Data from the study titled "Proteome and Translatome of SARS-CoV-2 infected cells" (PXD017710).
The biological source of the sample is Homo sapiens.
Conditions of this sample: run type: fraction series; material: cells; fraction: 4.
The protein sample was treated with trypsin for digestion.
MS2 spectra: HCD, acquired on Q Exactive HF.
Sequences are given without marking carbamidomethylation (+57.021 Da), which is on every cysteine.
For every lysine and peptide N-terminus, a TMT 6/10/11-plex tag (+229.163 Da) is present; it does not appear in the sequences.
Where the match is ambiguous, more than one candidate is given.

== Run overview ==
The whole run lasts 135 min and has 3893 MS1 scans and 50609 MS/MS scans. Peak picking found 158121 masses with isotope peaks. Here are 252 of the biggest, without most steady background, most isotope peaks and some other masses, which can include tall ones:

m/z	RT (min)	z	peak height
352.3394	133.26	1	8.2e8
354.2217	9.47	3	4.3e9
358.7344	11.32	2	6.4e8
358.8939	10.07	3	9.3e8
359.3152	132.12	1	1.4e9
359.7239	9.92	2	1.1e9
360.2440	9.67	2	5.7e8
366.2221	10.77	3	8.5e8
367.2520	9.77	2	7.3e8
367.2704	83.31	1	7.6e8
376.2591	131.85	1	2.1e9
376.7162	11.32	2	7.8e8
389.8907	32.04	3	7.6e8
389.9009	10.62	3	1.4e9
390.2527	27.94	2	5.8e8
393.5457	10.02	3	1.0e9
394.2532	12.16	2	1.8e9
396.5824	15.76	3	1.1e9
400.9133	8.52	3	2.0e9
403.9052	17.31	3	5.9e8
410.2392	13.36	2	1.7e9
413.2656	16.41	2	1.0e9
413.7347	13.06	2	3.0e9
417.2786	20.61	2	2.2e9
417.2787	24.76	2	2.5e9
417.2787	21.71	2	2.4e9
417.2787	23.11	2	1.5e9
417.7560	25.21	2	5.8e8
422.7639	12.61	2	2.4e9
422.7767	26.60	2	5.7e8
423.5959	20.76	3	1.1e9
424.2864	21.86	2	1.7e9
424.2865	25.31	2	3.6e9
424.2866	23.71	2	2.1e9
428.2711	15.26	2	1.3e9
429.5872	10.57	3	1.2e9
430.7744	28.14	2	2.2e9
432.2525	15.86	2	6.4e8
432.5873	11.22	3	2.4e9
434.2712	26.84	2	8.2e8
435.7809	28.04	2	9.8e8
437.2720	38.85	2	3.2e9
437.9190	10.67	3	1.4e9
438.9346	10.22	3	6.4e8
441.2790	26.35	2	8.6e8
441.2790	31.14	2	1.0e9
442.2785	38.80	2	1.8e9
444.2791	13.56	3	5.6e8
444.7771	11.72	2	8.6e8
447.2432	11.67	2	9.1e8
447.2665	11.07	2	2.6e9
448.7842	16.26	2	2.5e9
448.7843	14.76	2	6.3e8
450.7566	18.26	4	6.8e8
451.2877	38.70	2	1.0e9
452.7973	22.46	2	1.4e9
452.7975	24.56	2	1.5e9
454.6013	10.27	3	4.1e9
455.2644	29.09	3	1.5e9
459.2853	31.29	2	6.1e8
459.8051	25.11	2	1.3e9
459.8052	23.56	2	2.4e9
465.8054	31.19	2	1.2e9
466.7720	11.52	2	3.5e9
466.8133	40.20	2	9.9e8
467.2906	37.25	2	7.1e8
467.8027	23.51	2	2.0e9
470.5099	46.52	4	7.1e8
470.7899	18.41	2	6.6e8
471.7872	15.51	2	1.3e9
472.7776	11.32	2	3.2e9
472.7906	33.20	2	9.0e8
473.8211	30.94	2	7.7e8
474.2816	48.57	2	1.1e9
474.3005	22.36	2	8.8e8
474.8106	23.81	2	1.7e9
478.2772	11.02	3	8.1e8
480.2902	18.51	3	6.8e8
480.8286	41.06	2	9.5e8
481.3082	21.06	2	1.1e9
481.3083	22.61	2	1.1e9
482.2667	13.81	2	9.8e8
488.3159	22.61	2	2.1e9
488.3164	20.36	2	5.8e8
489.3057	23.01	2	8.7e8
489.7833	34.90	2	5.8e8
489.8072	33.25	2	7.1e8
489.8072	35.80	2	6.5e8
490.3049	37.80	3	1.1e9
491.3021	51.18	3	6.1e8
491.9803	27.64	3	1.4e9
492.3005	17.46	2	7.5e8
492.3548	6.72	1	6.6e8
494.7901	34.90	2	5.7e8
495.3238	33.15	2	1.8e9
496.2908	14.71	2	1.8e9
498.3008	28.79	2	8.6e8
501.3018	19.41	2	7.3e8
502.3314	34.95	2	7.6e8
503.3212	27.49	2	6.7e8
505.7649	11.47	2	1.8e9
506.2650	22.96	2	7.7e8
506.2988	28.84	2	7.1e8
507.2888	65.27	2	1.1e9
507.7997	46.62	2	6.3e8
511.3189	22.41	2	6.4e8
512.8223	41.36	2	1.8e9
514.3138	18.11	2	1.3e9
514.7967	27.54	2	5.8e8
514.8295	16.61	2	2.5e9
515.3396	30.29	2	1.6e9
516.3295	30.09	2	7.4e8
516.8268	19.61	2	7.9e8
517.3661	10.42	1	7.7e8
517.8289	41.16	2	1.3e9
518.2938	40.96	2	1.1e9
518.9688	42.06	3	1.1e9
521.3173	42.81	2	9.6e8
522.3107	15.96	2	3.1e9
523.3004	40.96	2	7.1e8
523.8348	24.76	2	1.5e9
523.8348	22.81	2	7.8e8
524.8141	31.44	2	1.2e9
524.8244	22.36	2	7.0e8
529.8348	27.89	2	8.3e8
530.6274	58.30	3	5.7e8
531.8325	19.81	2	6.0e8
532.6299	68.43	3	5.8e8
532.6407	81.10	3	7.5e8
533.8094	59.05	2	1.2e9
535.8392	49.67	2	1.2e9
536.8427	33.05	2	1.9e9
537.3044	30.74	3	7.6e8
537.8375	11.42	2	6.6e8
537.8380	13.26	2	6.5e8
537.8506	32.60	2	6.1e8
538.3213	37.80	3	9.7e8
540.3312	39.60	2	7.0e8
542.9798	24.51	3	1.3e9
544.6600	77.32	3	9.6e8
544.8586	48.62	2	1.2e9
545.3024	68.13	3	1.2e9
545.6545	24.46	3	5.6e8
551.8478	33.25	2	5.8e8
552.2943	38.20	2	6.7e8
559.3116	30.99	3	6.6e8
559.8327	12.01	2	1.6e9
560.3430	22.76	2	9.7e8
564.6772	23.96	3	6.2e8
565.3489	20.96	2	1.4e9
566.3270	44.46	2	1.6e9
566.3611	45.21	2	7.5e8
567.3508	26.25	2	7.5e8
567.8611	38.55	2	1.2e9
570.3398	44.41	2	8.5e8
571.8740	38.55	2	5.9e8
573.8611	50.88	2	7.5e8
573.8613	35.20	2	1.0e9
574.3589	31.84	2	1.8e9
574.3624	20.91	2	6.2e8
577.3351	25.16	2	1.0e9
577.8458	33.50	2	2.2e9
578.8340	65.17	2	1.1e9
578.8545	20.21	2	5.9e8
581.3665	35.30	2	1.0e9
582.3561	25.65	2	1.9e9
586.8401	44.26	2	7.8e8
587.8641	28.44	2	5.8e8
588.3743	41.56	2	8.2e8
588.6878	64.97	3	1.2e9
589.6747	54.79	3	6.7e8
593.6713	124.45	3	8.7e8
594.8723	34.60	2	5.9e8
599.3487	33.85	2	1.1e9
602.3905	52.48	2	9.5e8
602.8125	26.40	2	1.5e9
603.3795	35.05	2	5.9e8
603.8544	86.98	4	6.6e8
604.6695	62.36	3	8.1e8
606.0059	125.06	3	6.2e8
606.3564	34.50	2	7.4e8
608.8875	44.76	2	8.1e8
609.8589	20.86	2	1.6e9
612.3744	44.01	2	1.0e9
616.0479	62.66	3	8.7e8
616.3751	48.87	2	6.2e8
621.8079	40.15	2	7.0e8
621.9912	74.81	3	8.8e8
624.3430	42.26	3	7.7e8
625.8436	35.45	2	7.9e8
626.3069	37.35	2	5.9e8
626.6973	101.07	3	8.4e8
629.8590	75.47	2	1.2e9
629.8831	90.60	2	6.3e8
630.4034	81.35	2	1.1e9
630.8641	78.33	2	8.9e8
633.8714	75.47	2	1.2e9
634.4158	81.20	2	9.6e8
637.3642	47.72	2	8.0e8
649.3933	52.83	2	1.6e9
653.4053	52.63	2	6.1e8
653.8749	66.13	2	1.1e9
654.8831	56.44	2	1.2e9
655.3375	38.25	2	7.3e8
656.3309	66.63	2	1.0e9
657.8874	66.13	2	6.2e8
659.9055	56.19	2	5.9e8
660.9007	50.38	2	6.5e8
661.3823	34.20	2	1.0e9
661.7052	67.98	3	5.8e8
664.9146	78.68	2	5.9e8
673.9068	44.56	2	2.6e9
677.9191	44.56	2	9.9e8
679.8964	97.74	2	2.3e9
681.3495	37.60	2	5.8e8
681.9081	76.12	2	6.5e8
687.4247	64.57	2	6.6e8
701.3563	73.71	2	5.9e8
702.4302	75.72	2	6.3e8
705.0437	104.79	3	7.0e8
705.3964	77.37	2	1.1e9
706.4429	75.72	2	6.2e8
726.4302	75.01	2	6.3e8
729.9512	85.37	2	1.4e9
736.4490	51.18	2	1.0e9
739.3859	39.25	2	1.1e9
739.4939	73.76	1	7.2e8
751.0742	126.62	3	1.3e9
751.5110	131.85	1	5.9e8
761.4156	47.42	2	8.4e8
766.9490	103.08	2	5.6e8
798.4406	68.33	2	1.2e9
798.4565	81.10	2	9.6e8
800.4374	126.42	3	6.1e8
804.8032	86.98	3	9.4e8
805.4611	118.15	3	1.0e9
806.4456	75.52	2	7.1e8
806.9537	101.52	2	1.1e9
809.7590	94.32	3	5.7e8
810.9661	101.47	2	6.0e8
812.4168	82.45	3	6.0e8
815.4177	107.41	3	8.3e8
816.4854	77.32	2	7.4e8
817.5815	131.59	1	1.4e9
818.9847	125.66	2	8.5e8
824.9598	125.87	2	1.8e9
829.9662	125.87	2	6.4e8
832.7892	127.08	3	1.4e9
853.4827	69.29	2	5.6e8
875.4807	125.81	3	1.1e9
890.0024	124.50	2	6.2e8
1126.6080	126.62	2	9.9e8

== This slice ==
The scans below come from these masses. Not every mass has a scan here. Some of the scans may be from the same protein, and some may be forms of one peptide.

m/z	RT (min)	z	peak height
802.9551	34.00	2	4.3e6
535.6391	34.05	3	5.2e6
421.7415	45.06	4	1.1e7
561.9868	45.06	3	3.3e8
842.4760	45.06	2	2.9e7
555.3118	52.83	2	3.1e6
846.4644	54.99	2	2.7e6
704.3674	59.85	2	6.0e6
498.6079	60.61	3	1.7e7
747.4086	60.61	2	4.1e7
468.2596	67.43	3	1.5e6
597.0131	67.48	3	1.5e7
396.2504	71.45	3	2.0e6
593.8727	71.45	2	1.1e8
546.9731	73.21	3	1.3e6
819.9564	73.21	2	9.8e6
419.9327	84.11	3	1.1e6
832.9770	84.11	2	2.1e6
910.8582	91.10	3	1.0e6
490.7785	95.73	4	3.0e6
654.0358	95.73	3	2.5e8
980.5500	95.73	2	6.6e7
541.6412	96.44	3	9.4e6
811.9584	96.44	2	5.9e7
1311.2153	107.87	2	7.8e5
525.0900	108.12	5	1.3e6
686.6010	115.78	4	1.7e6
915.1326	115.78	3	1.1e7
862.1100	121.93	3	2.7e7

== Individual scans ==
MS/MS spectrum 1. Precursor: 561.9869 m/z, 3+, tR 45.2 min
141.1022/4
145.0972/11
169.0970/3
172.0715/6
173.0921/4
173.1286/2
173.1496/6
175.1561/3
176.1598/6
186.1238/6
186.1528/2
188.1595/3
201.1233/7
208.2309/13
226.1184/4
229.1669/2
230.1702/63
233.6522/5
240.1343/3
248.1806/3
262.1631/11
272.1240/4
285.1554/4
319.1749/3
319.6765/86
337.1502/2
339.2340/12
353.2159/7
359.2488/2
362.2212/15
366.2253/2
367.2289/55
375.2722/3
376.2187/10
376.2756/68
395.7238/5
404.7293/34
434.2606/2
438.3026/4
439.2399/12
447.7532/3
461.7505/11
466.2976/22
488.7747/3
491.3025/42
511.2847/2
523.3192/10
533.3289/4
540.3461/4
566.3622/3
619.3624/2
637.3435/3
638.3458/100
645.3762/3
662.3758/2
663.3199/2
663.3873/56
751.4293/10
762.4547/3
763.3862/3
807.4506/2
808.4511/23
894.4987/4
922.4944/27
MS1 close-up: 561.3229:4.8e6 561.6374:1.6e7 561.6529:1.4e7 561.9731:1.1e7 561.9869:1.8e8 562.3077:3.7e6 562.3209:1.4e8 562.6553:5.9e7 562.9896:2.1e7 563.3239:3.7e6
Explained peaks: y1 +K = 376.2756, y2 +D = 491.3025, y4 +TA = 663.3873, y5 +V = 762.4547, b1 +H = 367.2289, b2 +V = 466.2976, b2++ = 233.6522, b3 +G = 523.3192, b3++ = 262.1631, b4 +D = 638.3458, b4++ = 319.6765, b5 +L = 751.4293, b5++ = 376.2187, b6 +G = 808.4511, b6++ = 404.7293, b7 +N = 922.4944, b7++ = 461.7505, b8++ +V = 511.2847, y1-NH3 = 359.2488, y4-H2O = 645.3762, b6-H2O++ = 395.7238, a1 = 339.2340, a2 = 438.3026, a7 = 894.4987, internal TA-CO = 145.0972, internal GN = 172.0715, internal TA = 173.0921, internal VT-CO = 173.1286, internal VT = 201.1233, internal VGD = 272.1240, internal LGN = 285.1554, whole tag = 230.1702
ID: HVGDLGNVTADK
Assignment confidence: high, 99%
Protein: Superoxide dismutase [Cu-Zn] (SOD1, P00441)

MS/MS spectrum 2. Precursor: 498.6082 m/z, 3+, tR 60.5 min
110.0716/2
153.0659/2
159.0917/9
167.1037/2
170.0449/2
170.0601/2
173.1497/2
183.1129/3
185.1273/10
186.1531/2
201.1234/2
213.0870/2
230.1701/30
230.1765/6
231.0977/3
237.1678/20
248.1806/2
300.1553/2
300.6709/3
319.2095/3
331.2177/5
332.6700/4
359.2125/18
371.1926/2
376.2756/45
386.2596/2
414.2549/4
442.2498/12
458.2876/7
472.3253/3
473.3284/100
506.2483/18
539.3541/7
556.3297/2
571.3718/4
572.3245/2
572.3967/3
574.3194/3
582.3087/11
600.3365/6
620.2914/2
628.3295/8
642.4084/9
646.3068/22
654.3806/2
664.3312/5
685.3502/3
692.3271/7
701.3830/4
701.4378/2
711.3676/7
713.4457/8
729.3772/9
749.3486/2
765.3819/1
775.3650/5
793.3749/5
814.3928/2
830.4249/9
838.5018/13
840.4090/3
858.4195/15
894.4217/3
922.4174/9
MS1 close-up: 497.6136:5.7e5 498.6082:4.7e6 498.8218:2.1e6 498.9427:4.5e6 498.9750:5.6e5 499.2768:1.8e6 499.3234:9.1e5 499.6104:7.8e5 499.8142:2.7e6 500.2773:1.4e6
Explained peaks: y1 +K = 376.2756, y2 +P = 473.3284, y2++ = 237.1678, y3 +V = 572.3967, y4 +E = 701.4378, b1 +E = 359.2125, b2 +M[Oxidation] = 506.2483, b3 +W = 692.3271, b4 +T = 793.3749, b5 +E = 922.4174, b2-CH4SO = 442.2498, b3-CH4SO = 628.3295, b4-CH4SO = 729.3772, b4-H2O = 775.3650, b5-CH4SO = 858.4195, a1 = 331.2177, a3 = 664.3312, a4 = 765.3819, a5 = 894.4217, internal TE-H2O = 213.0870, internal TE = 231.0977, immonium W = 159.0917, whole tag = 230.1701
ID: EM[Oxidation]WTEVPK
Assignment confidence: high, 99%
Protein: Small nuclear ribonucleoprotein Sm D2 (SNRPD2, P62316)

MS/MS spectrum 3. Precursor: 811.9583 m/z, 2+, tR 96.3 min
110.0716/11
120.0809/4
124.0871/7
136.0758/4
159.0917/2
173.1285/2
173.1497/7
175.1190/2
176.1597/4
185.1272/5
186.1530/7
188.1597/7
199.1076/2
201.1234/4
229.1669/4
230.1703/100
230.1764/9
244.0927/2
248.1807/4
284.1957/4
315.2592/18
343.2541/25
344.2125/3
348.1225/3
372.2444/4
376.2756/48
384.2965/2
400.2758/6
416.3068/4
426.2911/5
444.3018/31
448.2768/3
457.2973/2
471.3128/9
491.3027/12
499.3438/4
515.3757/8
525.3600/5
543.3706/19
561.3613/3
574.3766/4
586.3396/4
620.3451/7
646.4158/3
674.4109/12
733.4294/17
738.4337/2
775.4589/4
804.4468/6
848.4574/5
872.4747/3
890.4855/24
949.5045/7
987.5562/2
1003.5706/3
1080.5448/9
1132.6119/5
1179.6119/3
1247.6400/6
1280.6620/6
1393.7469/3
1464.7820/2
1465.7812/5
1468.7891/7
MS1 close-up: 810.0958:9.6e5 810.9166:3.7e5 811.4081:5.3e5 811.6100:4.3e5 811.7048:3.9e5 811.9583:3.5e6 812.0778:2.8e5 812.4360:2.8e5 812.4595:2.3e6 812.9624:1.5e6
Explained peaks: y1 +K = 376.2756, y2 +D = 491.3027, y3 +E = 620.3451, y4 +L = 733.4294, y5 +D = 848.4574, y6 +T = 949.5045, y7 +M = 1080.5448, y8 +V = 1179.6119, y9 +T = 1280.6620, b1 +L = 343.2541, b2 +T = 444.3018, b3 +V = 543.3706, b4 +M = 674.4109, b5 +T = 775.4589, b6 +D = 890.4855, b7 +L = 1003.5706, b8 +E = 1132.6119, b9 +D = 1247.6400, b2-H2O = 426.2911, b3-H2O = 525.3600, b6-H2O = 872.4747, a1 = 315.2592, a2 = 416.3068, a3 = 515.3757, a4 = 646.4158, internal TV-CO = 173.1285, internal TV = 201.1234, internal MTD = 348.1225, whole tag = 230.1703
ID: LTVMTDLEDK
Assignment confidence: high, 99%
Protein: Vesicular integral-membrane protein VIP36 (LMAN2, Q12907)

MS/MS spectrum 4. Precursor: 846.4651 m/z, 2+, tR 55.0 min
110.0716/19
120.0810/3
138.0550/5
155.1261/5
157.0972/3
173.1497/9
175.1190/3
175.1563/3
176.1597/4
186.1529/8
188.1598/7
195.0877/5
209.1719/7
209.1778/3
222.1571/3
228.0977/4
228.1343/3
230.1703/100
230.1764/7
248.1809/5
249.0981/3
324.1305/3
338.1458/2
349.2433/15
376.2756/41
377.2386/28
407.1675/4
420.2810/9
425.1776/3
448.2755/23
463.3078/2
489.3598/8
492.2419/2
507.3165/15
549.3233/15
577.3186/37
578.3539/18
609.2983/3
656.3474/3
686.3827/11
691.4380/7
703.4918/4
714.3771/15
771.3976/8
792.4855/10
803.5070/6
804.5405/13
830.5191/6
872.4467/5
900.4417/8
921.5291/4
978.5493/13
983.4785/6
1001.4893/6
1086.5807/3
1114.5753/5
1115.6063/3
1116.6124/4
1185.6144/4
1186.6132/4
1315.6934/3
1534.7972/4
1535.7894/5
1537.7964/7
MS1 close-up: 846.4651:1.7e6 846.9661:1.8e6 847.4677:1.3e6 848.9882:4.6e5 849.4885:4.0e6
Explained peaks: y1 +K = 376.2756, y2 +M = 507.3165, y3 +A = 578.3539, y4 +L = 691.4380, y5 +T = 792.4855, y6 +E = 921.5291, y7 +G = 978.5493, y8 +H = 1115.6063, y10 +AE = 1315.6934, b1 +F = 377.2386, b2 +A = 448.2755, b3 +E = 577.3186, b4 +H = 714.3771, b5 +G = 771.3976, b6 +E = 900.4417, b7 +T = 1001.4893, b8 +L = 1114.5753, b9 +A = 1185.6144, b7-H2O = 983.4785, b7-H2O++ = 492.2419, a1 = 349.2433, a2 = 420.2810, a3 = 549.3233, a4 = 686.3827, a6 = 872.4467, a8 = 1086.5807, internal HG = 195.0877, internal EHG = 324.1305, internal AEH = 338.1458, internal HGET = 425.1776, immonium H = 110.0716, immonium F = 120.0810, whole tag = 230.1703, y8 M+1 = 1116.6124, b9 M+1 = 1186.6132
ID: FAEHGETLAMK
Assignment confidence: high, 99%
Protein: N-alpha-acetyltransferase 15, NatA auxiliary subunit (NAA15, Q9BXJ9) (or a close relative)

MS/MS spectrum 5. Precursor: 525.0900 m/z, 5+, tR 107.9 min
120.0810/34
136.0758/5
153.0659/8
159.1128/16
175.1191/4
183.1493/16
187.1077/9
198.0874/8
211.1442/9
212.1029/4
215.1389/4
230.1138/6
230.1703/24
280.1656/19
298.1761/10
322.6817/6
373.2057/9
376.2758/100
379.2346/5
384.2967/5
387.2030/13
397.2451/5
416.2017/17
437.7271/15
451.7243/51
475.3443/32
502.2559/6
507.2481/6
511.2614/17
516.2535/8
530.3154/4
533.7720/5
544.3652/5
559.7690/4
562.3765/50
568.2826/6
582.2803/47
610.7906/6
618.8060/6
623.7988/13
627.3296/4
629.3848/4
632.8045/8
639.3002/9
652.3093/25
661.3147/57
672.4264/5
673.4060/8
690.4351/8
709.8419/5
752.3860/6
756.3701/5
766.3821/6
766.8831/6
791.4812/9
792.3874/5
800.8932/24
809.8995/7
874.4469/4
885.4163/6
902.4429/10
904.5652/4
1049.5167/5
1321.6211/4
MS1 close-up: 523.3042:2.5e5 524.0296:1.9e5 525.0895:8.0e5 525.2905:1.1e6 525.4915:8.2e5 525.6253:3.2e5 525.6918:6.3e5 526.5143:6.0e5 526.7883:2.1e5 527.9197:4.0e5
Explained peaks: y1 +K = 376.2758, y2 +V = 475.3443, y3 +S = 562.3765, y4 +Q = 690.4351, y5 +T = 791.4812, y6 +L = 904.5652, b3++ +REE = 322.6817, b4++ +E = 387.2030, b5 +E = 902.4429, b5++ = 451.7243, b6 +F = 1049.5167, b7++ +N = 582.2803, b8++ +T = 632.8045, b9 +G = 1321.6211, b9++ = 661.3147, b10++ +P = 709.8419, b11++ +L = 766.3821, b12++ +S = 809.8995, y3-H2O = 544.3652, y4-H2O = 672.4264, y4-NH3 = 673.4060, b3-NH3 = 627.3296, b4-NH3 = 756.3701, b5-NH3 = 885.4163, b6-H2O++ = 516.2535, b8-H2O++ = 623.7988, b9-H2O++ = 652.3093, b12-H2O++ = 800.8932, a5 = 874.4469, internal SV-CO = 159.1128, internal PL-CO = 183.1493, internal SV = 187.1077, internal PL = 211.1442, internal TQ-H2O = 212.1029, internal LT = 215.1389, internal TQ = 230.1138, internal PLS-H2O = 280.1656, internal PLS = 298.1761, internal PLSV = 397.2451, immonium F = 120.0810, whole tag = 230.1703, b11++ M+1 = 766.8831
ID: REEEEFNTGPLSVLTQSVK
Assignment confidence: high, 99%
Protein: Small nuclear ribonucleoprotein Sm D2 (SNRPD2, P62316)

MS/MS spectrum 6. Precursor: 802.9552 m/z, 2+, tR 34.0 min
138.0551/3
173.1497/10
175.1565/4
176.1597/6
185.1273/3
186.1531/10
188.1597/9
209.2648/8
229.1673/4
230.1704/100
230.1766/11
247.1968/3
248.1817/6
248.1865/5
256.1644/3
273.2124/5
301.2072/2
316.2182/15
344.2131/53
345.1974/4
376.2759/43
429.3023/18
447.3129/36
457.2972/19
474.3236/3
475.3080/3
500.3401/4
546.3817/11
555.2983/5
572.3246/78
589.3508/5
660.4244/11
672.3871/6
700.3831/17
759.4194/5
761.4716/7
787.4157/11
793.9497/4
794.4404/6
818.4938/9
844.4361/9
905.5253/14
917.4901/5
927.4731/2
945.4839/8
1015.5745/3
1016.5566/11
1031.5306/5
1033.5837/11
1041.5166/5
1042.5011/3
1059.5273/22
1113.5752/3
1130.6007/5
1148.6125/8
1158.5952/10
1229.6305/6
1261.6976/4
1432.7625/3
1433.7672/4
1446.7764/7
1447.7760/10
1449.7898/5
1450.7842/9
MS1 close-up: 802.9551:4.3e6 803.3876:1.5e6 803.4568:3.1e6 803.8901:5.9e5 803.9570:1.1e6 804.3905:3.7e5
Explained peaks: y1 +K = 376.2759, y2 +A = 447.3129, y3 +V = 546.3817, y4 +N = 660.4244, y5 +T = 761.4716, y6 +G = 818.4938, y7 +S = 905.5253, y8 +Q = 1033.5837, y9 +D = 1148.6125, y10 +L = 1261.6976, b1 +N = 344.2131, b2 +L = 457.2972, b3 +D = 572.3246, b4 +Q = 700.3831, b5 +S = 787.4157, b6 +G = 844.4361, b7 +T = 945.4839, b8 +N = 1059.5273, b9 +V = 1158.5952, b10 +A = 1229.6305, y8-H2O = 1015.5745, y8-NH3 = 1016.5566, y9-H2O = 1130.6007, b3-NH3 = 555.2983, b7-H2O = 927.4731, b8-H2O = 1041.5166, b8-NH3 = 1042.5011, a1 = 316.2182, a2 = 429.3023, a4 = 672.3871, a5 = 759.4194, a7 = 917.4901, a8 = 1031.5306, parent-H2O++ = 793.9497, parent-NH3++ = 794.4404, whole tag = 230.1704
ID: NLDQSGTNVAK
Assignment confidence: high, 99%
Protein: Apolipoprotein L2 (APOL2, Q9BQE5)

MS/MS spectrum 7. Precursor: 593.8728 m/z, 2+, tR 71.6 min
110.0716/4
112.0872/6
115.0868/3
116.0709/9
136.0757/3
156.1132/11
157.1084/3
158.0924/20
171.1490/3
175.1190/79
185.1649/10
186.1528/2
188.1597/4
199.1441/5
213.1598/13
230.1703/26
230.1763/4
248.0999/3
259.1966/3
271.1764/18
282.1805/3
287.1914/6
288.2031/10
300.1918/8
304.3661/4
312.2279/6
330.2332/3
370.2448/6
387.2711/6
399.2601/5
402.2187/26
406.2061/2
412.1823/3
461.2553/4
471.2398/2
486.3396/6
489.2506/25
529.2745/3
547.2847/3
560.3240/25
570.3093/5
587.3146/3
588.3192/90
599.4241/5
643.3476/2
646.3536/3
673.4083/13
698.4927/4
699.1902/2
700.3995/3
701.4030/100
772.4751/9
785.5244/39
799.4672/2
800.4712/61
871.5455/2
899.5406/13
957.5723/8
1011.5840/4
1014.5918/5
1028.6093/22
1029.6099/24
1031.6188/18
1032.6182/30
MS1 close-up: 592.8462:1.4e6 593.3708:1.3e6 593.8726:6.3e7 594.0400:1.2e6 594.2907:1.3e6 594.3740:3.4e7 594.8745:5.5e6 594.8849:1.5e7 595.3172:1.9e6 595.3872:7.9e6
Explained peaks: y1 +R = 175.1190, y2 +L = 288.2031, y3 +V = 387.2711, y4 +V = 486.3396, y5 +I = 599.4241, y6 +V = 698.4927, y7 +S = 785.5244, b1 +G = 287.1914, b2 +D = 402.2187, b3 +S = 489.2506, b4 +V = 588.3192, b5 +I = 701.4030, b6 +V = 800.4712, b7 +V = 899.5406, y1-H2O = 157.1084, y1-NH3 = 158.0924, y2-NH3 = 271.1764, y3-NH3 = 370.2448, b3-H2O = 471.2398, b4-H2O = 570.3093, a1 = 259.1966, a3 = 461.2553, a4 = 560.3240, a5 = 673.4083, a6 = 772.4751, a7 = 871.5455, internal VV-CO = 171.1490, internal VI-CO = 185.1649, internal VV = 199.1441, internal VI = 213.1598, internal SVI-H2O = 282.1805, internal SVI = 300.1918, internal VIV = 312.2279, internal SVIV = 399.2601, immonium R-NH3 = 112.0872, whole tag = 230.1703
ID: GDSVIVVLR
Assignment confidence: high, 99%
Protein: Small nuclear ribonucleoprotein Sm D2 (SNRPD2, P62316)

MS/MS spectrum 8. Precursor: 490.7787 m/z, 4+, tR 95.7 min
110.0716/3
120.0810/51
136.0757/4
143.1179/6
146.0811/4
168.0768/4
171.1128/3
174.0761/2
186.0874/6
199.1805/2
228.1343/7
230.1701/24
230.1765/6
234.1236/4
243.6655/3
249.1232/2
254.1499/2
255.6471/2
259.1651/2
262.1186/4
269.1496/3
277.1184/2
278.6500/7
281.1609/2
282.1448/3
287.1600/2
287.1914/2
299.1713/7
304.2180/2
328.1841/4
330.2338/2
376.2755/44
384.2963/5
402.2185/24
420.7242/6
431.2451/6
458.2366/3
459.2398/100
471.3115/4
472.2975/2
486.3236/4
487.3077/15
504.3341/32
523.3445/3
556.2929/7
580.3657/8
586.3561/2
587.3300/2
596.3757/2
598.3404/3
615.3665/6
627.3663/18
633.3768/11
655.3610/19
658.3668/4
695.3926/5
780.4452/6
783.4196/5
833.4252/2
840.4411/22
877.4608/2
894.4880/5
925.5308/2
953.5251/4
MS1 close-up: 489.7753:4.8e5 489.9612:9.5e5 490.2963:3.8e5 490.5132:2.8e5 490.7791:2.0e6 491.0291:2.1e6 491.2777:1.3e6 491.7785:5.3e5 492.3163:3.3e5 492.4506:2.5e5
Explained peaks: y1 +K = 376.2755, y2 +Q = 504.3341, y3 +E = 633.3768, y4 +F = 780.4452, y5 +N = 894.4880, b1 +G = 287.1914, b2 +D = 402.2185, b3 +G = 459.2398, b4 +P = 556.2929, b5 +V = 655.3610, b6 +Q = 783.4196, b7 +G = 840.4411, b8 +I = 953.5251, y2-H2O = 486.3236, y2-NH3 = 487.3077, y3-H2O = 615.3665, y5-NH3 = 877.4608, a3 = 431.2451, a5 = 627.3663, a8 = 925.5308, internal GI-CO = 143.1179, internal GI = 171.1128, internal QG = 186.0874, internal VQ = 228.1343, internal NF-CO = 234.1236, internal FE-CO = 249.1232, internal GPV = 254.1499, internal NF = 262.1186, internal FE = 277.1184, internal QGI = 299.1713, immonium F = 120.0810, whole tag = 230.1701
ID: GDGPVQGIINFEQK
Assignment confidence: high, 99%
Protein: Superoxide dismutase [Cu-Zn] (SOD1, P00441)

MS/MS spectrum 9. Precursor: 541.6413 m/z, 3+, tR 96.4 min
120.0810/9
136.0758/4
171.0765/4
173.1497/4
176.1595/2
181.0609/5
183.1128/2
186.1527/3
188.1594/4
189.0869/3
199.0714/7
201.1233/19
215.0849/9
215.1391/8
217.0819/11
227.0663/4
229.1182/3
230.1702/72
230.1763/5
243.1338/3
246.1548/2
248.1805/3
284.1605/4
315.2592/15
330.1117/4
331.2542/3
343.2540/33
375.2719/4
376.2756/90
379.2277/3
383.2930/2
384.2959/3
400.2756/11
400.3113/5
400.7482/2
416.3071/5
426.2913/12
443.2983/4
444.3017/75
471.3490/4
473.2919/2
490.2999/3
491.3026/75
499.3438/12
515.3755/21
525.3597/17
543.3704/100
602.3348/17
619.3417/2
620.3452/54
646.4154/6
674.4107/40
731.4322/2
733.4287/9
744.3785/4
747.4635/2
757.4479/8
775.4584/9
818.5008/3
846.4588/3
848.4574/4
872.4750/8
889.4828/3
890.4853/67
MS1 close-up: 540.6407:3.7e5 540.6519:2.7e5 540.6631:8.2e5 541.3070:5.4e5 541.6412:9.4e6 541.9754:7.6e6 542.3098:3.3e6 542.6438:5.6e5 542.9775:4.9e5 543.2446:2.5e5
Same neutral mass as scan 3, at another charge and at about the same time. Shared peaks include scan 3's b4, b5, b6, y1, y2, y3, y4 and y5.
Explained peaks: y1 +K = 376.2756, y2 +D = 491.3026, y2++ = 246.1548, y3 +E = 620.3452, y4 +L = 733.4287, y5 +D = 848.4574, b1 +L = 343.2540, b2 +T = 444.3017, b3 +V = 543.3704, b4 +M = 674.4107, b5 +T = 775.4584, b6 +D = 890.4853, y2-H2O = 473.2919, y3-H2O = 602.3348, b2-H2O = 426.2913, b3-H2O = 525.3597, b5-H2O = 757.4479, b6-H2O = 872.4750, a1 = 315.2592, a2 = 416.3071, a3 = 515.3755, a4 = 646.4154, a5 = 747.4635, internal TV-H2O = 183.1128, internal TD-CO = 189.0869, internal TD-H2O = 199.0714, internal TV = 201.1233, internal LE-CO = 215.1391, internal TD = 217.0819, internal DL = 229.1182, internal LE = 243.1338, whole tag = 230.1702
ID: LTVMTDLEDK
Assignment confidence: high, 99%
Protein: Vesicular integral-membrane protein VIP36 (LMAN2, Q12907)

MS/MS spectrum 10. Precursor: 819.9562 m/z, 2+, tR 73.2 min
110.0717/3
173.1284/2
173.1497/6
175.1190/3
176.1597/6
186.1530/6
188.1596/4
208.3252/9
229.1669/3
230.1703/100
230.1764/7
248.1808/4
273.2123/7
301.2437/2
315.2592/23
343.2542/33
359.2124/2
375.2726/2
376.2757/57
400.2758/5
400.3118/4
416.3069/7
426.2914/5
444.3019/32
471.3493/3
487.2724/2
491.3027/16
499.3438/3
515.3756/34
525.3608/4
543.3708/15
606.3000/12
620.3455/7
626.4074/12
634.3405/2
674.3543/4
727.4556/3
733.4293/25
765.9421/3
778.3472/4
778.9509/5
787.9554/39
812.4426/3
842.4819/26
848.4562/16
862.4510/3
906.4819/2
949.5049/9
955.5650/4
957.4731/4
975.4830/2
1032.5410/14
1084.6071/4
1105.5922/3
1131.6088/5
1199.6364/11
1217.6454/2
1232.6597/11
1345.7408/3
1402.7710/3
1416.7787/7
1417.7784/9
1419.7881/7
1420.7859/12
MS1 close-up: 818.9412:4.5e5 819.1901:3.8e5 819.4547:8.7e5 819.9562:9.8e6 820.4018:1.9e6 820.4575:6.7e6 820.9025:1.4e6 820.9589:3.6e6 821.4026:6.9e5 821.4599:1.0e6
Against scan 9, this peptide measures about 16.00 Da heavier. Shared peaks include scan 9's b1, b2, b3, y1, y2, y3, y4 and y5. Moved by the same mass: scan 9's b6 to 906.4819.
Explained peaks: y1 +K = 376.2757, y2 +D = 491.3027, y3 +E = 620.3455, y4 +L = 733.4293, y5 +D = 848.4562, y6 +T = 949.5049, b1 +L = 343.2542, b2 +T = 444.3019, b3 +V = 543.3708, b6 +M[Oxidation]TD = 906.4819, y7-CH4SO = 1032.5410, y8-CH4SO = 1131.6088, y9-CH4SO = 1232.6597, b2-H2O = 426.2914, b3-H2O = 525.3608, b4-CH4SO = 626.4074, b5-CH4SO = 727.4556, b6-CH4SO = 842.4819, b7-CH4SO = 955.5650, b8-CH4SO = 1084.6071, b9-CH4SO = 1199.6364, a1 = 315.2592, a2 = 416.3069, a3 = 515.3756, parent-CH4SO++ = 787.9554, whole tag = 230.1703
ID: LTVM[Oxidation]TDLEDK
Assignment confidence: high, 99%
Protein: Vesicular integral-membrane protein VIP36 (LMAN2, Q12907)

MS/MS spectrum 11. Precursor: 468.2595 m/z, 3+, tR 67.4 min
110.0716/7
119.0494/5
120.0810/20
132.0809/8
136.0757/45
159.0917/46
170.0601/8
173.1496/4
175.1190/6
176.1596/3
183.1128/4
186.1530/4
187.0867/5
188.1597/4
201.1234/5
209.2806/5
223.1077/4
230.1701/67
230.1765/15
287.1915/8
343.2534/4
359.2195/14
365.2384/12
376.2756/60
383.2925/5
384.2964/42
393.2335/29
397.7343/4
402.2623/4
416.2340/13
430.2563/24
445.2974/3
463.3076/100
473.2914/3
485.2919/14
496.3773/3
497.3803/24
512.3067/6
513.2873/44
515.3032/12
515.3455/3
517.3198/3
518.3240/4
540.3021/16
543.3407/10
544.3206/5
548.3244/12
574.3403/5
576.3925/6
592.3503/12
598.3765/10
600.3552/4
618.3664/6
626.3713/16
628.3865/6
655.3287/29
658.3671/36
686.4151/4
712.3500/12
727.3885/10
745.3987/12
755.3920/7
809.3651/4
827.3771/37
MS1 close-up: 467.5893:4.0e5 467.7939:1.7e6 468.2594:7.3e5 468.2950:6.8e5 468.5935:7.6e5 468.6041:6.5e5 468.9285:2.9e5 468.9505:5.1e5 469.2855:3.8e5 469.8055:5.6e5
Explained peaks: y1 +K = 376.2756, y2 +S = 463.3076, y3 +L = 576.3925, b1 +Y = 393.2335, b2 +F = 540.3021, b3 +D = 655.3287, b4 +G = 712.3500, b5 +D = 827.3771, y2-H2O = 445.2974, b5-H2O = 809.3651, a1 = 365.2384, a2 = 512.3067, immonium F = 120.0810, immonium Y = 136.0757, whole tag = 230.1701
ID: YFDGDLSK
Assignment confidence: high, 99%
Protein: Glucosamine-6-phosphate deaminase 2 (GNPDA2, Q8TDQ7)

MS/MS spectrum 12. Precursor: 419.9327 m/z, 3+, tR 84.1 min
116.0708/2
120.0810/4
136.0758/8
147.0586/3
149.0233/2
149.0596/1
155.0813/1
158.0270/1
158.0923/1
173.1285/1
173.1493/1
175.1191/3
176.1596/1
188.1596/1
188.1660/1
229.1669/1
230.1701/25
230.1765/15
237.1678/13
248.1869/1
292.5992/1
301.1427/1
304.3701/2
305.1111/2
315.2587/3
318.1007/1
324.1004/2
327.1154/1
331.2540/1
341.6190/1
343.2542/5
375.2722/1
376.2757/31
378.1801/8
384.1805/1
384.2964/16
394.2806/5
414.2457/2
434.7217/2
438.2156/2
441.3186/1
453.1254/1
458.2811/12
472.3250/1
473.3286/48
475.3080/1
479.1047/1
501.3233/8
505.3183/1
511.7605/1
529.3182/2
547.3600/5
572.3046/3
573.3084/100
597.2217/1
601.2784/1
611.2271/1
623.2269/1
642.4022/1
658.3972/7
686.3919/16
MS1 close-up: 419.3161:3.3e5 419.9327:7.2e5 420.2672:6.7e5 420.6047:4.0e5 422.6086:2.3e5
Explained peaks: y1 +K = 376.2757, y2 +P = 473.3286, y2++ = 237.1678, y4+++ +LV = 229.1669, b1 +L = 343.2542, b2 +D = 458.2811, b3 +D = 573.3084, b4 +L = 686.3919, a1 = 315.2587, a4 = 658.3972, whole tag = 230.1701
ID: LDDLVPK
Assignment confidence: high, 98%
Protein: Alpha-1,3/1,6-mannosyltransferase ALG2 (ALG2, Q9H553)

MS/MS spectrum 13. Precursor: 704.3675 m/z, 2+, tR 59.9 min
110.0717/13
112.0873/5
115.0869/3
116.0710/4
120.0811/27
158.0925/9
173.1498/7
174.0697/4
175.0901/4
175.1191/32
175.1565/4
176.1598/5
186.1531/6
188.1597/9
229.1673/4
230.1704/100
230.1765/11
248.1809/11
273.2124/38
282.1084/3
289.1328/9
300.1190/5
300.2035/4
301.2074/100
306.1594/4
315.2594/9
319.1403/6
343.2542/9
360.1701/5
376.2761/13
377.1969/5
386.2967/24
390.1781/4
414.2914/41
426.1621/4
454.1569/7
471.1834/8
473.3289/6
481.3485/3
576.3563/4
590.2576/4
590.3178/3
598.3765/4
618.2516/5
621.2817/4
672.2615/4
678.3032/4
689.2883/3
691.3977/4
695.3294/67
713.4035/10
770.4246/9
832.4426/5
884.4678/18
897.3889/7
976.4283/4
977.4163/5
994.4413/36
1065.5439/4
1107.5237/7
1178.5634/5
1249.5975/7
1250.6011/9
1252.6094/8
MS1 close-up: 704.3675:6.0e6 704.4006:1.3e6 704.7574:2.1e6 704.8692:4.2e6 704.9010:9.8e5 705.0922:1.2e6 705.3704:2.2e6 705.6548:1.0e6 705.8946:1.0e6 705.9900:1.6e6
Explained peaks: y1 +R = 175.1191, y2 +M = 306.1594, y3 +A = 377.1969, y6 +GNF = 695.3294, y8 +SD = 897.3889, y9 +P = 994.4413, y10 +I = 1107.5237, b1 +A = 301.2074, b2 +I = 414.2914, b4 +PS = 598.3765, b5 +D = 713.4035, b6 +G = 770.4246, b7 +N = 884.4678, y1-NH3 = 158.0925, y2-NH3 = 289.1328, y3-NH3 = 360.1701, y5-NH3 = 621.2817, y6-NH3 = 678.3032, y9-H2O = 976.4283, y9-NH3 = 977.4163, a1 = 273.2124, a2 = 386.2967, internal PSD-H2O = 282.1084, internal PSD = 300.1190, internal GNF = 319.1403, internal GNFA = 390.1781, internal PSDGN = 471.1834, internal PSDGNF = 618.2516, immonium R-NH3 = 112.0873, immonium F = 120.0811, whole tag = 230.1704
ID: AIPSDGNFAMR
Assignment confidence: high, 99%
Protein: Aromatic-L-amino-acid decarboxylase (DDC, P20711)

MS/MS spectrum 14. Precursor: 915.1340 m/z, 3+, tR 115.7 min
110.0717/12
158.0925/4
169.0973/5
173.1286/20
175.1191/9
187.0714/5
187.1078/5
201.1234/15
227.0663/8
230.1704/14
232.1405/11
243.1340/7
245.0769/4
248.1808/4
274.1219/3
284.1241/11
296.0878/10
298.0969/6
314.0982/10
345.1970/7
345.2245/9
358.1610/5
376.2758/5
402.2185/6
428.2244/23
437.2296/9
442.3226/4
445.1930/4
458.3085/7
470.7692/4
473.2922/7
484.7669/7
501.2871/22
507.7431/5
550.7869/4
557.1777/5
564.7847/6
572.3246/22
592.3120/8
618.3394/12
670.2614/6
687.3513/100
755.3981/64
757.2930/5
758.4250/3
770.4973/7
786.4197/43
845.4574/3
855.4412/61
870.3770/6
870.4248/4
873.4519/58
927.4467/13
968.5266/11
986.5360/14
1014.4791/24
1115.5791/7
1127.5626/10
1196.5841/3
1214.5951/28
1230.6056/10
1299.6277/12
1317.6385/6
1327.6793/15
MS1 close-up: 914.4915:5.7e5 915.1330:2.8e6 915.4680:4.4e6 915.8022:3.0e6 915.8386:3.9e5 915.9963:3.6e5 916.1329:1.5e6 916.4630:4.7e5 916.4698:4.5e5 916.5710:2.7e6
Explained peaks: y1 +R = 175.1191, y2 +G = 232.1405, y3 +I = 345.2245, y4 +I = 458.3085, y5 +C = 618.3394, y6 +H = 755.3981, y7 +D = 870.4248, y8 +G = 927.4467, y9 +S = 1014.4791, y9++ = 507.7431, y10 +L = 1127.5626, y11 +S = 1214.5951, y12 +I = 1327.6793, b1 +D = 345.1970, b2 +G = 402.2185, b3 +V = 501.2871, b4 +A = 572.3246, b5 +D = 687.3513, b6 +V = 786.4197, b7 +S = 873.4519, b8 +I = 986.5360, b9 +E = 1115.5791, b10 +D = 1230.6056, b11 +S = 1317.6385, y1-NH3 = 158.0925, y11-H2O = 1196.5841, b7-H2O = 855.4412, b8-H2O = 968.5266, b11-H2O = 1299.6277, a3 = 473.2922, a6 = 758.4250, a7 = 845.4574, internal VS-H2O = 169.0973, internal SI-CO = 173.1286, internal AD = 187.0714, internal VS = 187.1078, internal SI = 201.1234, internal ED-H2O = 227.0663, internal IE = 243.1340, internal ED = 245.0769, internal CI = 274.1219, internal HC = 298.0969, internal IED = 358.1610, internal SIED = 445.1930, immonium H = 110.0717, whole tag = 230.1704
ID: DGVADVSIEDSVISLSGDHCIIGR
Assignment confidence: high, 99%
Protein: Superoxide dismutase [Cu-Zn] (SOD1, P00441)

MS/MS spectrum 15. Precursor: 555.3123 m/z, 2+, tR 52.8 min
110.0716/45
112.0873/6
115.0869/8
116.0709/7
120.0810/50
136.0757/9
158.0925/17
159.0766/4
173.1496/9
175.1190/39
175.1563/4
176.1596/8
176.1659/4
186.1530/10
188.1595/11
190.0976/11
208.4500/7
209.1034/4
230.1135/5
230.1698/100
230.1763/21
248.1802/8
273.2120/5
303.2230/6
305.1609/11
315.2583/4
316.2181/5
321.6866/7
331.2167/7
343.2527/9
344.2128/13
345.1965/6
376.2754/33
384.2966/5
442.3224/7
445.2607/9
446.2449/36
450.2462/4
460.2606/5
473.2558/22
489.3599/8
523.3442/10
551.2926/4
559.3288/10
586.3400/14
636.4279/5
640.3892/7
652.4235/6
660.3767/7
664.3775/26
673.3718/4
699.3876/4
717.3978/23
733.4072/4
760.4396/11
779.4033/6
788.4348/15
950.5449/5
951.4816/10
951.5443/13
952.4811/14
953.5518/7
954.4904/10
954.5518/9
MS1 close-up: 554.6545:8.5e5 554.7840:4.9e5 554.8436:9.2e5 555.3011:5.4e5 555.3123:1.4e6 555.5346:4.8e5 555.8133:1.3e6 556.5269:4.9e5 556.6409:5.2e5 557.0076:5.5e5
Explained peaks: y1 +R = 175.1190, y4 +GAF = 450.2462, y5 +T = 551.2926, y6 +L = 664.3775, y7 +D = 779.4033, b1 +T = 331.2167, b2 +D = 446.2449, b3 +L = 559.3288, b4 +T = 660.3767, b5 +G = 717.3978, b6 +A = 788.4348, y1-NH3 = 158.0925, y2-NH3 = 305.1609, b5-H2O = 699.3876, a1 = 303.2230, a6 = 760.4396, internal TGA = 230.1135, immonium R-NH3 = 112.0873, immonium F = 120.0810, whole tag = 230.1698
ID: TDLTGAFR
Assignment confidence: high, 99%
Protein: Aromatic-L-amino-acid decarboxylase (DDC, P20711)

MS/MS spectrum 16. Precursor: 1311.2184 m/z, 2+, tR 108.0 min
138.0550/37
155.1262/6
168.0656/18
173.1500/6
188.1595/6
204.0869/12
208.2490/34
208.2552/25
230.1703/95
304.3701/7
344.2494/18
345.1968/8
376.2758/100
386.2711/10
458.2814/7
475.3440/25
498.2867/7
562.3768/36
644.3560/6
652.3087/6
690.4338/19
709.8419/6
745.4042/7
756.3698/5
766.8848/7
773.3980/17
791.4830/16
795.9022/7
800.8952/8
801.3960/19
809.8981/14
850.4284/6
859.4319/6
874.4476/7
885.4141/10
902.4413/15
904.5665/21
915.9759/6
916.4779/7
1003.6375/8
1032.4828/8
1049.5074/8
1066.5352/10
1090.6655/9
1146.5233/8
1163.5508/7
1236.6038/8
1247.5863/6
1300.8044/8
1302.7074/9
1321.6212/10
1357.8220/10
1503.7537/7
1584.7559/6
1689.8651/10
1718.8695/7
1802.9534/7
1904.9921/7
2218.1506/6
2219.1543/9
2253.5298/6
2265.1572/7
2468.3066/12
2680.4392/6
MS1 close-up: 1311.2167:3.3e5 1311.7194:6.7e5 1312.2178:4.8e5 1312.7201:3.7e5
The same neutral mass as scan 5, at another charge and at about the same time. Recurring here: that scan's b10++, b12++, y1, y2, y3, y4, y5 and y6.
Explained peaks: y1 +K = 376.2758, y2 +V = 475.3440, y3 +S = 562.3768, y4 +Q = 690.4338, y5 +T = 791.4830, y6 +L = 904.5665, y7 +V = 1003.6375, y8 +S = 1090.6655, y10 +PL = 1300.8044, y11 +G = 1357.8220, b1 +R = 386.2711, b3 +EE = 644.3560, b4 +E = 773.3980, b5 +E = 902.4413, b6 +F = 1049.5074, b7 +N = 1163.5508, b9 +TG = 1321.6212, b10++ +P = 709.8419, b12++ +LS = 809.8981, b13++ +V = 859.4319, b14++ +L = 915.9759, y18-H2O = 2218.1506, b2-NH3 = 498.2867, b4-NH3 = 756.3698, b5-NH3 = 885.4141, b6-NH3 = 1032.4828, b7-NH3 = 1146.5233, b9-H2O++ = 652.3087, b12-H2O++ = 800.8952, b13-H2O++ = 850.4284, a4 = 745.4042, a5 = 874.4476, parent-NH3++ = 1302.7074, whole tag = 230.1703, b14++ M+1 = 916.4779, y18-H2O M+1 = 2219.1543
ID: REEEEFNTGPLSVLTQSVK
Assignment confidence: high, 99%
Protein: Small nuclear ribonucleoprotein Sm D2 (SNRPD2, P62316)

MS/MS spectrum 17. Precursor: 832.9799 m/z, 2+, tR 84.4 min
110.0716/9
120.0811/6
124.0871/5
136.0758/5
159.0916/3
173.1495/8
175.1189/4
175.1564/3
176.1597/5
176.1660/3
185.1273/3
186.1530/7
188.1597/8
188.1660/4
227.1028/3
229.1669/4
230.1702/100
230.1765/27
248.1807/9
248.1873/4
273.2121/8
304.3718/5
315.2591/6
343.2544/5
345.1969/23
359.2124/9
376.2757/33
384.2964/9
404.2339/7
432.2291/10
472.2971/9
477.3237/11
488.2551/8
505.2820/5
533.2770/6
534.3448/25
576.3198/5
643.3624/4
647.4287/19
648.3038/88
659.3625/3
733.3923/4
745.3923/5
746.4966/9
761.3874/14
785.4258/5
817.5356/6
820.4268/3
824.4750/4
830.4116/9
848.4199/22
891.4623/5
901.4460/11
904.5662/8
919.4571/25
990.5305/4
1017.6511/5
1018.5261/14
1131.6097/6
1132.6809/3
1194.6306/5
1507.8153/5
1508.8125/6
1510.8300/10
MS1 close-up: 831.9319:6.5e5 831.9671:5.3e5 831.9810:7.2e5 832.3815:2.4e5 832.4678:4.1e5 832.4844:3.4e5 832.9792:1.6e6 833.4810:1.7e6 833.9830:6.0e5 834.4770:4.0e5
Explained peaks: y1 +K = 376.2757, y2 +T = 477.3237, y3 +G = 534.3448, y4 +L = 647.4287, y5 +V = 746.4966, y6 +A = 817.5356, y7 +S = 904.5662, y8 +I = 1017.6511, y9 +D = 1132.6809, b1 +D = 345.1969, b2 +S = 432.2291, b3 +T = 533.2770, b4 +D = 648.3038, b5 +I = 761.3874, b6 +S = 848.4199, b7 +A = 919.4571, b8 +V = 1018.5261, b9 +L = 1131.6097, b6-H2O = 830.4116, b7-H2O = 901.4460, a2 = 404.2339, a3 = 505.2820, a5 = 733.3923, a6 = 820.4268, a7 = 891.4623, a8 = 990.5305, whole tag = 230.1702
ID: DSTDISAVLGTK
Assignment confidence: high, 99%
Protein: Transforming acidic coiled-coil-containing protein 1 (TACC1, O75410)

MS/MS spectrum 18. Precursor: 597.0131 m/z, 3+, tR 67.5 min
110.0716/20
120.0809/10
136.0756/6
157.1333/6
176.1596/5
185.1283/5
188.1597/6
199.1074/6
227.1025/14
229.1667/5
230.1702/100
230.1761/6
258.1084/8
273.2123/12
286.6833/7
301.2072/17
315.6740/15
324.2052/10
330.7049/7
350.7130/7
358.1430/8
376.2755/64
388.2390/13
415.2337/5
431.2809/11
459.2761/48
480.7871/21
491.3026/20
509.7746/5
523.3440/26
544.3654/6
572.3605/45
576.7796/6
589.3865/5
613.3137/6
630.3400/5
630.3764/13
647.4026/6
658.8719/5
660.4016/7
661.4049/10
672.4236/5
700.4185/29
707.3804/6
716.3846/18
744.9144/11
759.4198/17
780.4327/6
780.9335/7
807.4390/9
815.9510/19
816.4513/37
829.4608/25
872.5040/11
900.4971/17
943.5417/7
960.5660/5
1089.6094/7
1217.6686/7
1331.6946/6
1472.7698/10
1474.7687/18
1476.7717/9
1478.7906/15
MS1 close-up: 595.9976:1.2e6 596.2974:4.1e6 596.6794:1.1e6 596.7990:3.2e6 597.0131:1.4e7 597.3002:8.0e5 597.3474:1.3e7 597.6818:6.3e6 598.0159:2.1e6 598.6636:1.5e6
Explained peaks: y1 +K = 376.2755, y2 +D = 491.3026, y3 +R = 647.4026, y3++ = 324.2052, y6 +ALE = 960.5660, y6++ = 480.7871, y7 +E = 1089.6094, y8 +Q = 1217.6686, y11++ +SAL = 744.9144, b1 +A = 301.2072, b2 +S = 388.2390, b3 +A = 459.2761, b4 +L = 572.3605, b5 +Q = 700.4185, b6 +E = 829.4608, b7 +A = 900.4971, b11++ = 707.3804, y3-NH3 = 630.3764, y4-NH3 = 759.4198, y5-NH3 = 872.5040, y6-NH3 = 943.5417, a1 = 273.2123, a3 = 431.2809, a4 = 544.3654, a5 = 672.4236, internal AL-CO = 157.1333, internal AL = 185.1283, internal QE = 258.1084, whole tag = 230.1702
ID: ASALQEALERDK
Assignment confidence: high, 99%
Protein: Aromatic-L-amino-acid decarboxylase (DDC, P20711)

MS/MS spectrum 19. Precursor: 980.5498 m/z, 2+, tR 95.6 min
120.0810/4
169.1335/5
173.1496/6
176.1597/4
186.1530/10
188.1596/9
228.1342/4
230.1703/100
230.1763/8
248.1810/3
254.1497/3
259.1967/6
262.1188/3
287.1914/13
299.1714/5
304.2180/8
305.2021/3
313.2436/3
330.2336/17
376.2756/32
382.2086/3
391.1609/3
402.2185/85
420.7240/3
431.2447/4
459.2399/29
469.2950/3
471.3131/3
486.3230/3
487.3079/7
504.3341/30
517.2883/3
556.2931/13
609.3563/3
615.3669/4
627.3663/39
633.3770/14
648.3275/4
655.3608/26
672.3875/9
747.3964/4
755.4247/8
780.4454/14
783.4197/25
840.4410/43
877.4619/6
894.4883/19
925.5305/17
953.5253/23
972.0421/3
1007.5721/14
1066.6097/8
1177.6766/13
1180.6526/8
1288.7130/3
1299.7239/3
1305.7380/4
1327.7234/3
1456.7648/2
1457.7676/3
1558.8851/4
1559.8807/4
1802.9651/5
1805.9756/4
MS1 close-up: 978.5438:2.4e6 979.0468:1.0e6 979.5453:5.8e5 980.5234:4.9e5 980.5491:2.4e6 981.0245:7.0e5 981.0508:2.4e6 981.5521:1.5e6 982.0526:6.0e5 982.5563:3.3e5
Same neutral mass as scan 8, in a different charge state and at about the same time. Recurring here: that scan's b6, b7, b8, y1, y2, y3, y4 and y5.
Explained peaks: y1 +K = 376.2756, y2 +Q = 504.3341, y3 +E = 633.3770, y4 +F = 780.4454, y5 +N = 894.4883, y6 +I = 1007.5721, y8 +GI = 1177.6766, y9 +Q = 1305.7380, y12 +GPV = 1558.8851, b1 +G = 287.1914, b2 +D = 402.2185, b3 +G = 459.2399, b4 +P = 556.2931, b5 +V = 655.3608, b6 +Q = 783.4197, b7 +G = 840.4410, b8 +I = 953.5253, b9 +I = 1066.6097, b10 +N = 1180.6526, b11 +F = 1327.7234, b12 +E = 1456.7648, y2-H2O = 486.3230, y2-NH3 = 487.3079, y3-H2O = 615.3669, y5-NH3 = 877.4619, y9-NH3 = 1288.7130, a1 = 259.1967, a3 = 431.2447, a5 = 627.3663, a6 = 755.4247, a8 = 925.5305, a11 = 1299.7239, parent-NH3++ = 972.0421, internal VQ = 228.1342, internal GPV = 254.1497, internal NF = 262.1188, internal QGI = 299.1714, internal GPVQ = 382.2086, internal NFE = 391.1609, immonium F = 120.0810, whole tag = 230.1703, b12 M+1 = 1457.7676, y12 M+1 = 1559.8807
ID: GDGPVQGIINFEQK
Assignment confidence: high, 99%
Protein: Superoxide dismutase [Cu-Zn] (SOD1, P00441)

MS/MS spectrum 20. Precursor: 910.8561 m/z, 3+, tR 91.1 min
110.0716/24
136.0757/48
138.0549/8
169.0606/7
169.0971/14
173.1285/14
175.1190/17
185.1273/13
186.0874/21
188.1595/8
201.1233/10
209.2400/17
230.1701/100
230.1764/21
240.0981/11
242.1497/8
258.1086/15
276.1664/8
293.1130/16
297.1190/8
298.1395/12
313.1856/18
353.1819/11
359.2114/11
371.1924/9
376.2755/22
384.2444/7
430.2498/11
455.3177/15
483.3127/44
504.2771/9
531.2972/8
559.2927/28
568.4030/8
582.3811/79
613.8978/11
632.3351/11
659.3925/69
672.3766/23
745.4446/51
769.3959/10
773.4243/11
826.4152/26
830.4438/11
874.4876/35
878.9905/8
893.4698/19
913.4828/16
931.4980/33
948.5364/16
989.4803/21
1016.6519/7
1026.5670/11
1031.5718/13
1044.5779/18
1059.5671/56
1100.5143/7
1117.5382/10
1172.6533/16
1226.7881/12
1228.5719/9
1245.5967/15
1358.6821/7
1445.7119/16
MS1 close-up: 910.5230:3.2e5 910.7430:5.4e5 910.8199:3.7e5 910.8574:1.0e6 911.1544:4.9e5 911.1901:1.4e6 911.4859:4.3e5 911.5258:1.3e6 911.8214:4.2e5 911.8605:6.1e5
Explained peaks: y1 +K = 376.2755, y4 +PGE = 659.3925, y5 +K = 1016.6519, y7 +PL = 1226.7881, y7++ = 613.8978, b1 +E = 359.2114, b2 +A = 430.2498, b3 +E = 559.2927, b4 +L = 672.3766, b5 +T = 773.4243, b6 +G = 830.4438, b7 +T = 931.4980, b8 +L = 1044.5779, b7-H2O = 913.4828, b8-H2O = 1026.5670, a3 = 531.2972, internal PAE = 298.1395, internal PLK = 568.4030, immonium Y = 136.0757, whole tag = 230.1701
ID: EAELTGTLPAEYPLKPGEK
Assignment confidence: high, 99%
Protein: Innate immunity activator protein (INAVA, Q3KP66)

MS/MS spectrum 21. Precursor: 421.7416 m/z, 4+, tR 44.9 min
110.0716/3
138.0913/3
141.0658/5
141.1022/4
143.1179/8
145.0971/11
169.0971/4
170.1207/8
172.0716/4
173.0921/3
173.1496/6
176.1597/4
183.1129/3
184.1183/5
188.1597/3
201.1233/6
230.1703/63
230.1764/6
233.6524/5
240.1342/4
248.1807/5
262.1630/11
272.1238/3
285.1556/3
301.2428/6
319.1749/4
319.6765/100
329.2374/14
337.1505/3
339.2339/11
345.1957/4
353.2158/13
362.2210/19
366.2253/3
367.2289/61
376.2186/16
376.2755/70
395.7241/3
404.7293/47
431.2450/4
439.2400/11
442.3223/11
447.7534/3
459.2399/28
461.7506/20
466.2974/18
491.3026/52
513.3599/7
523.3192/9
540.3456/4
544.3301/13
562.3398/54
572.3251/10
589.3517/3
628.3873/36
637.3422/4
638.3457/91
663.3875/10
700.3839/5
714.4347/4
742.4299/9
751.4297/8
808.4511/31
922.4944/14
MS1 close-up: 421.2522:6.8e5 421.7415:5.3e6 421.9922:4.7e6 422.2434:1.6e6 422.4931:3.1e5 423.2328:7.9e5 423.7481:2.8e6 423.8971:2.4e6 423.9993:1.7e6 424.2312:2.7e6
Same neutral mass as scan 1, in a different charge state and at about the same time. The peaks in common include scan 1's b5++, b6, b6++, b7, b7++, y1, y2 and y4.
Explained peaks: y1 +K = 376.2755, y2 +D = 491.3026, y3 +A = 562.3398, y4 +T = 663.3875, b1 +H = 367.2289, b1++ = 184.1183, b2 +V = 466.2974, b2++ = 233.6524, b3 +G = 523.3192, b3++ = 262.1630, b4 +D = 638.3457, b4++ = 319.6765, b5 +L = 751.4297, b5++ = 376.2186, b6 +G = 808.4511, b6++ = 404.7293, b7 +N = 922.4944, b7++ = 461.7506, y3-H2O = 544.3301, b6-H2O++ = 395.7241, a1 = 339.2339, internal TA-CO = 145.0971, internal GN = 172.0716, internal TA = 173.0921, internal VT-H2O = 183.1129, internal VT = 201.1233, internal VGD = 272.1238, internal LGN = 285.1556, immonium H = 110.0716, whole tag = 230.1703
ID: HVGDLGNVTADK
Assignment confidence: high, 99%
Protein: Superoxide dismutase [Cu-Zn] (SOD1, P00441)

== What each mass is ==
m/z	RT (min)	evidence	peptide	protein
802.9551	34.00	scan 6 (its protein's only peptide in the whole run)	NLDQSGTNVAK	APOL2 (rests on one peptide)
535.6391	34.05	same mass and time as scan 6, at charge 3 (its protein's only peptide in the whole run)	NLDQSGTNVAK	APOL2 (rests on one peptide)
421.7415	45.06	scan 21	HVGDLGNVTADK	SOD1
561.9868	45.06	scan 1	HVGDLGNVTADK	SOD1
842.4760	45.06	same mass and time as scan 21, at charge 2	HVGDLGNVTADK	SOD1
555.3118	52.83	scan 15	TDLTGAFR	DDC
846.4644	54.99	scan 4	FAEHGETLAMK	NAA15 (or a close relative)
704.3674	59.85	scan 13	AIPSDGNFAMR	DDC
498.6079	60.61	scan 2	EM[Oxidation]WTEVPK	SNRPD2
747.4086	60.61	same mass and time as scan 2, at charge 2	EM[Oxidation]WTEVPK	SNRPD2
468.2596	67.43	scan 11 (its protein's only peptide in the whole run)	YFDGDLSK	GNPDA2 (rests on one peptide)
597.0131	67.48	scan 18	ASALQEALERDK	DDC
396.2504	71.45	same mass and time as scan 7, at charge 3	GDSVIVVLR	SNRPD2
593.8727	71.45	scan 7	GDSVIVVLR	SNRPD2
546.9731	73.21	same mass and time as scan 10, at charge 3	LTVM[Oxidation]TDLEDK	LMAN2
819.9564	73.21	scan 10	LTVM[Oxidation]TDLEDK	LMAN2
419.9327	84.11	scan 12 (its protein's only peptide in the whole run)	LDDLVPK	ALG2 (rests on one peptide)
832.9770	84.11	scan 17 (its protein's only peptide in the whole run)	DSTDISAVLGTK	TACC1 (rests on one peptide)
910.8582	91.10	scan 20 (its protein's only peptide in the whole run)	EAELTGTLPAEYPLKPGEK	INAVA (rests on one peptide)
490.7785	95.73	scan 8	GDGPVQGIINFEQK	SOD1
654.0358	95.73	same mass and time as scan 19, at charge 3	GDGPVQGIINFEQK	SOD1
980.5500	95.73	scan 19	GDGPVQGIINFEQK	SOD1
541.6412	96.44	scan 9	LTVMTDLEDK	LMAN2
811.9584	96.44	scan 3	LTVMTDLEDK	LMAN2
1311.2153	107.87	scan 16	REEEEFNTGPLSVLTQSVK	SNRPD2
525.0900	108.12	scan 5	REEEEFNTGPLSVLTQSVK	SNRPD2
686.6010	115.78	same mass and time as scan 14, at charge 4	DGVADVSIEDSVISLSGDHCIIGR	SOD1
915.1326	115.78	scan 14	DGVADVSIEDSVISLSGDHCIIGR	SOD1
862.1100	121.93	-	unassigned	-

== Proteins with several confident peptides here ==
- Scans 1, 8, 14, 19 and 21: 3 peptides of Superoxide dismutase [Cu-Zn] (SOD1, P00441). These scans cover residues 11-24 and 81-116 of its 154 residues.
- Scans 2, 5, 7 and 16: 3 peptides of Small nuclear ribonucleoprotein Sm D2 (SNRPD2, P62316). These scans cover residues 19-37, 72-79 and 103-111 of its 118 residues.
- Scans 13, 15 and 18: 3 peptides of Aromatic-L-amino-acid decarboxylase (DDC, P20711). These scans cover residues 208-230 and 320-327 of its 480 residues.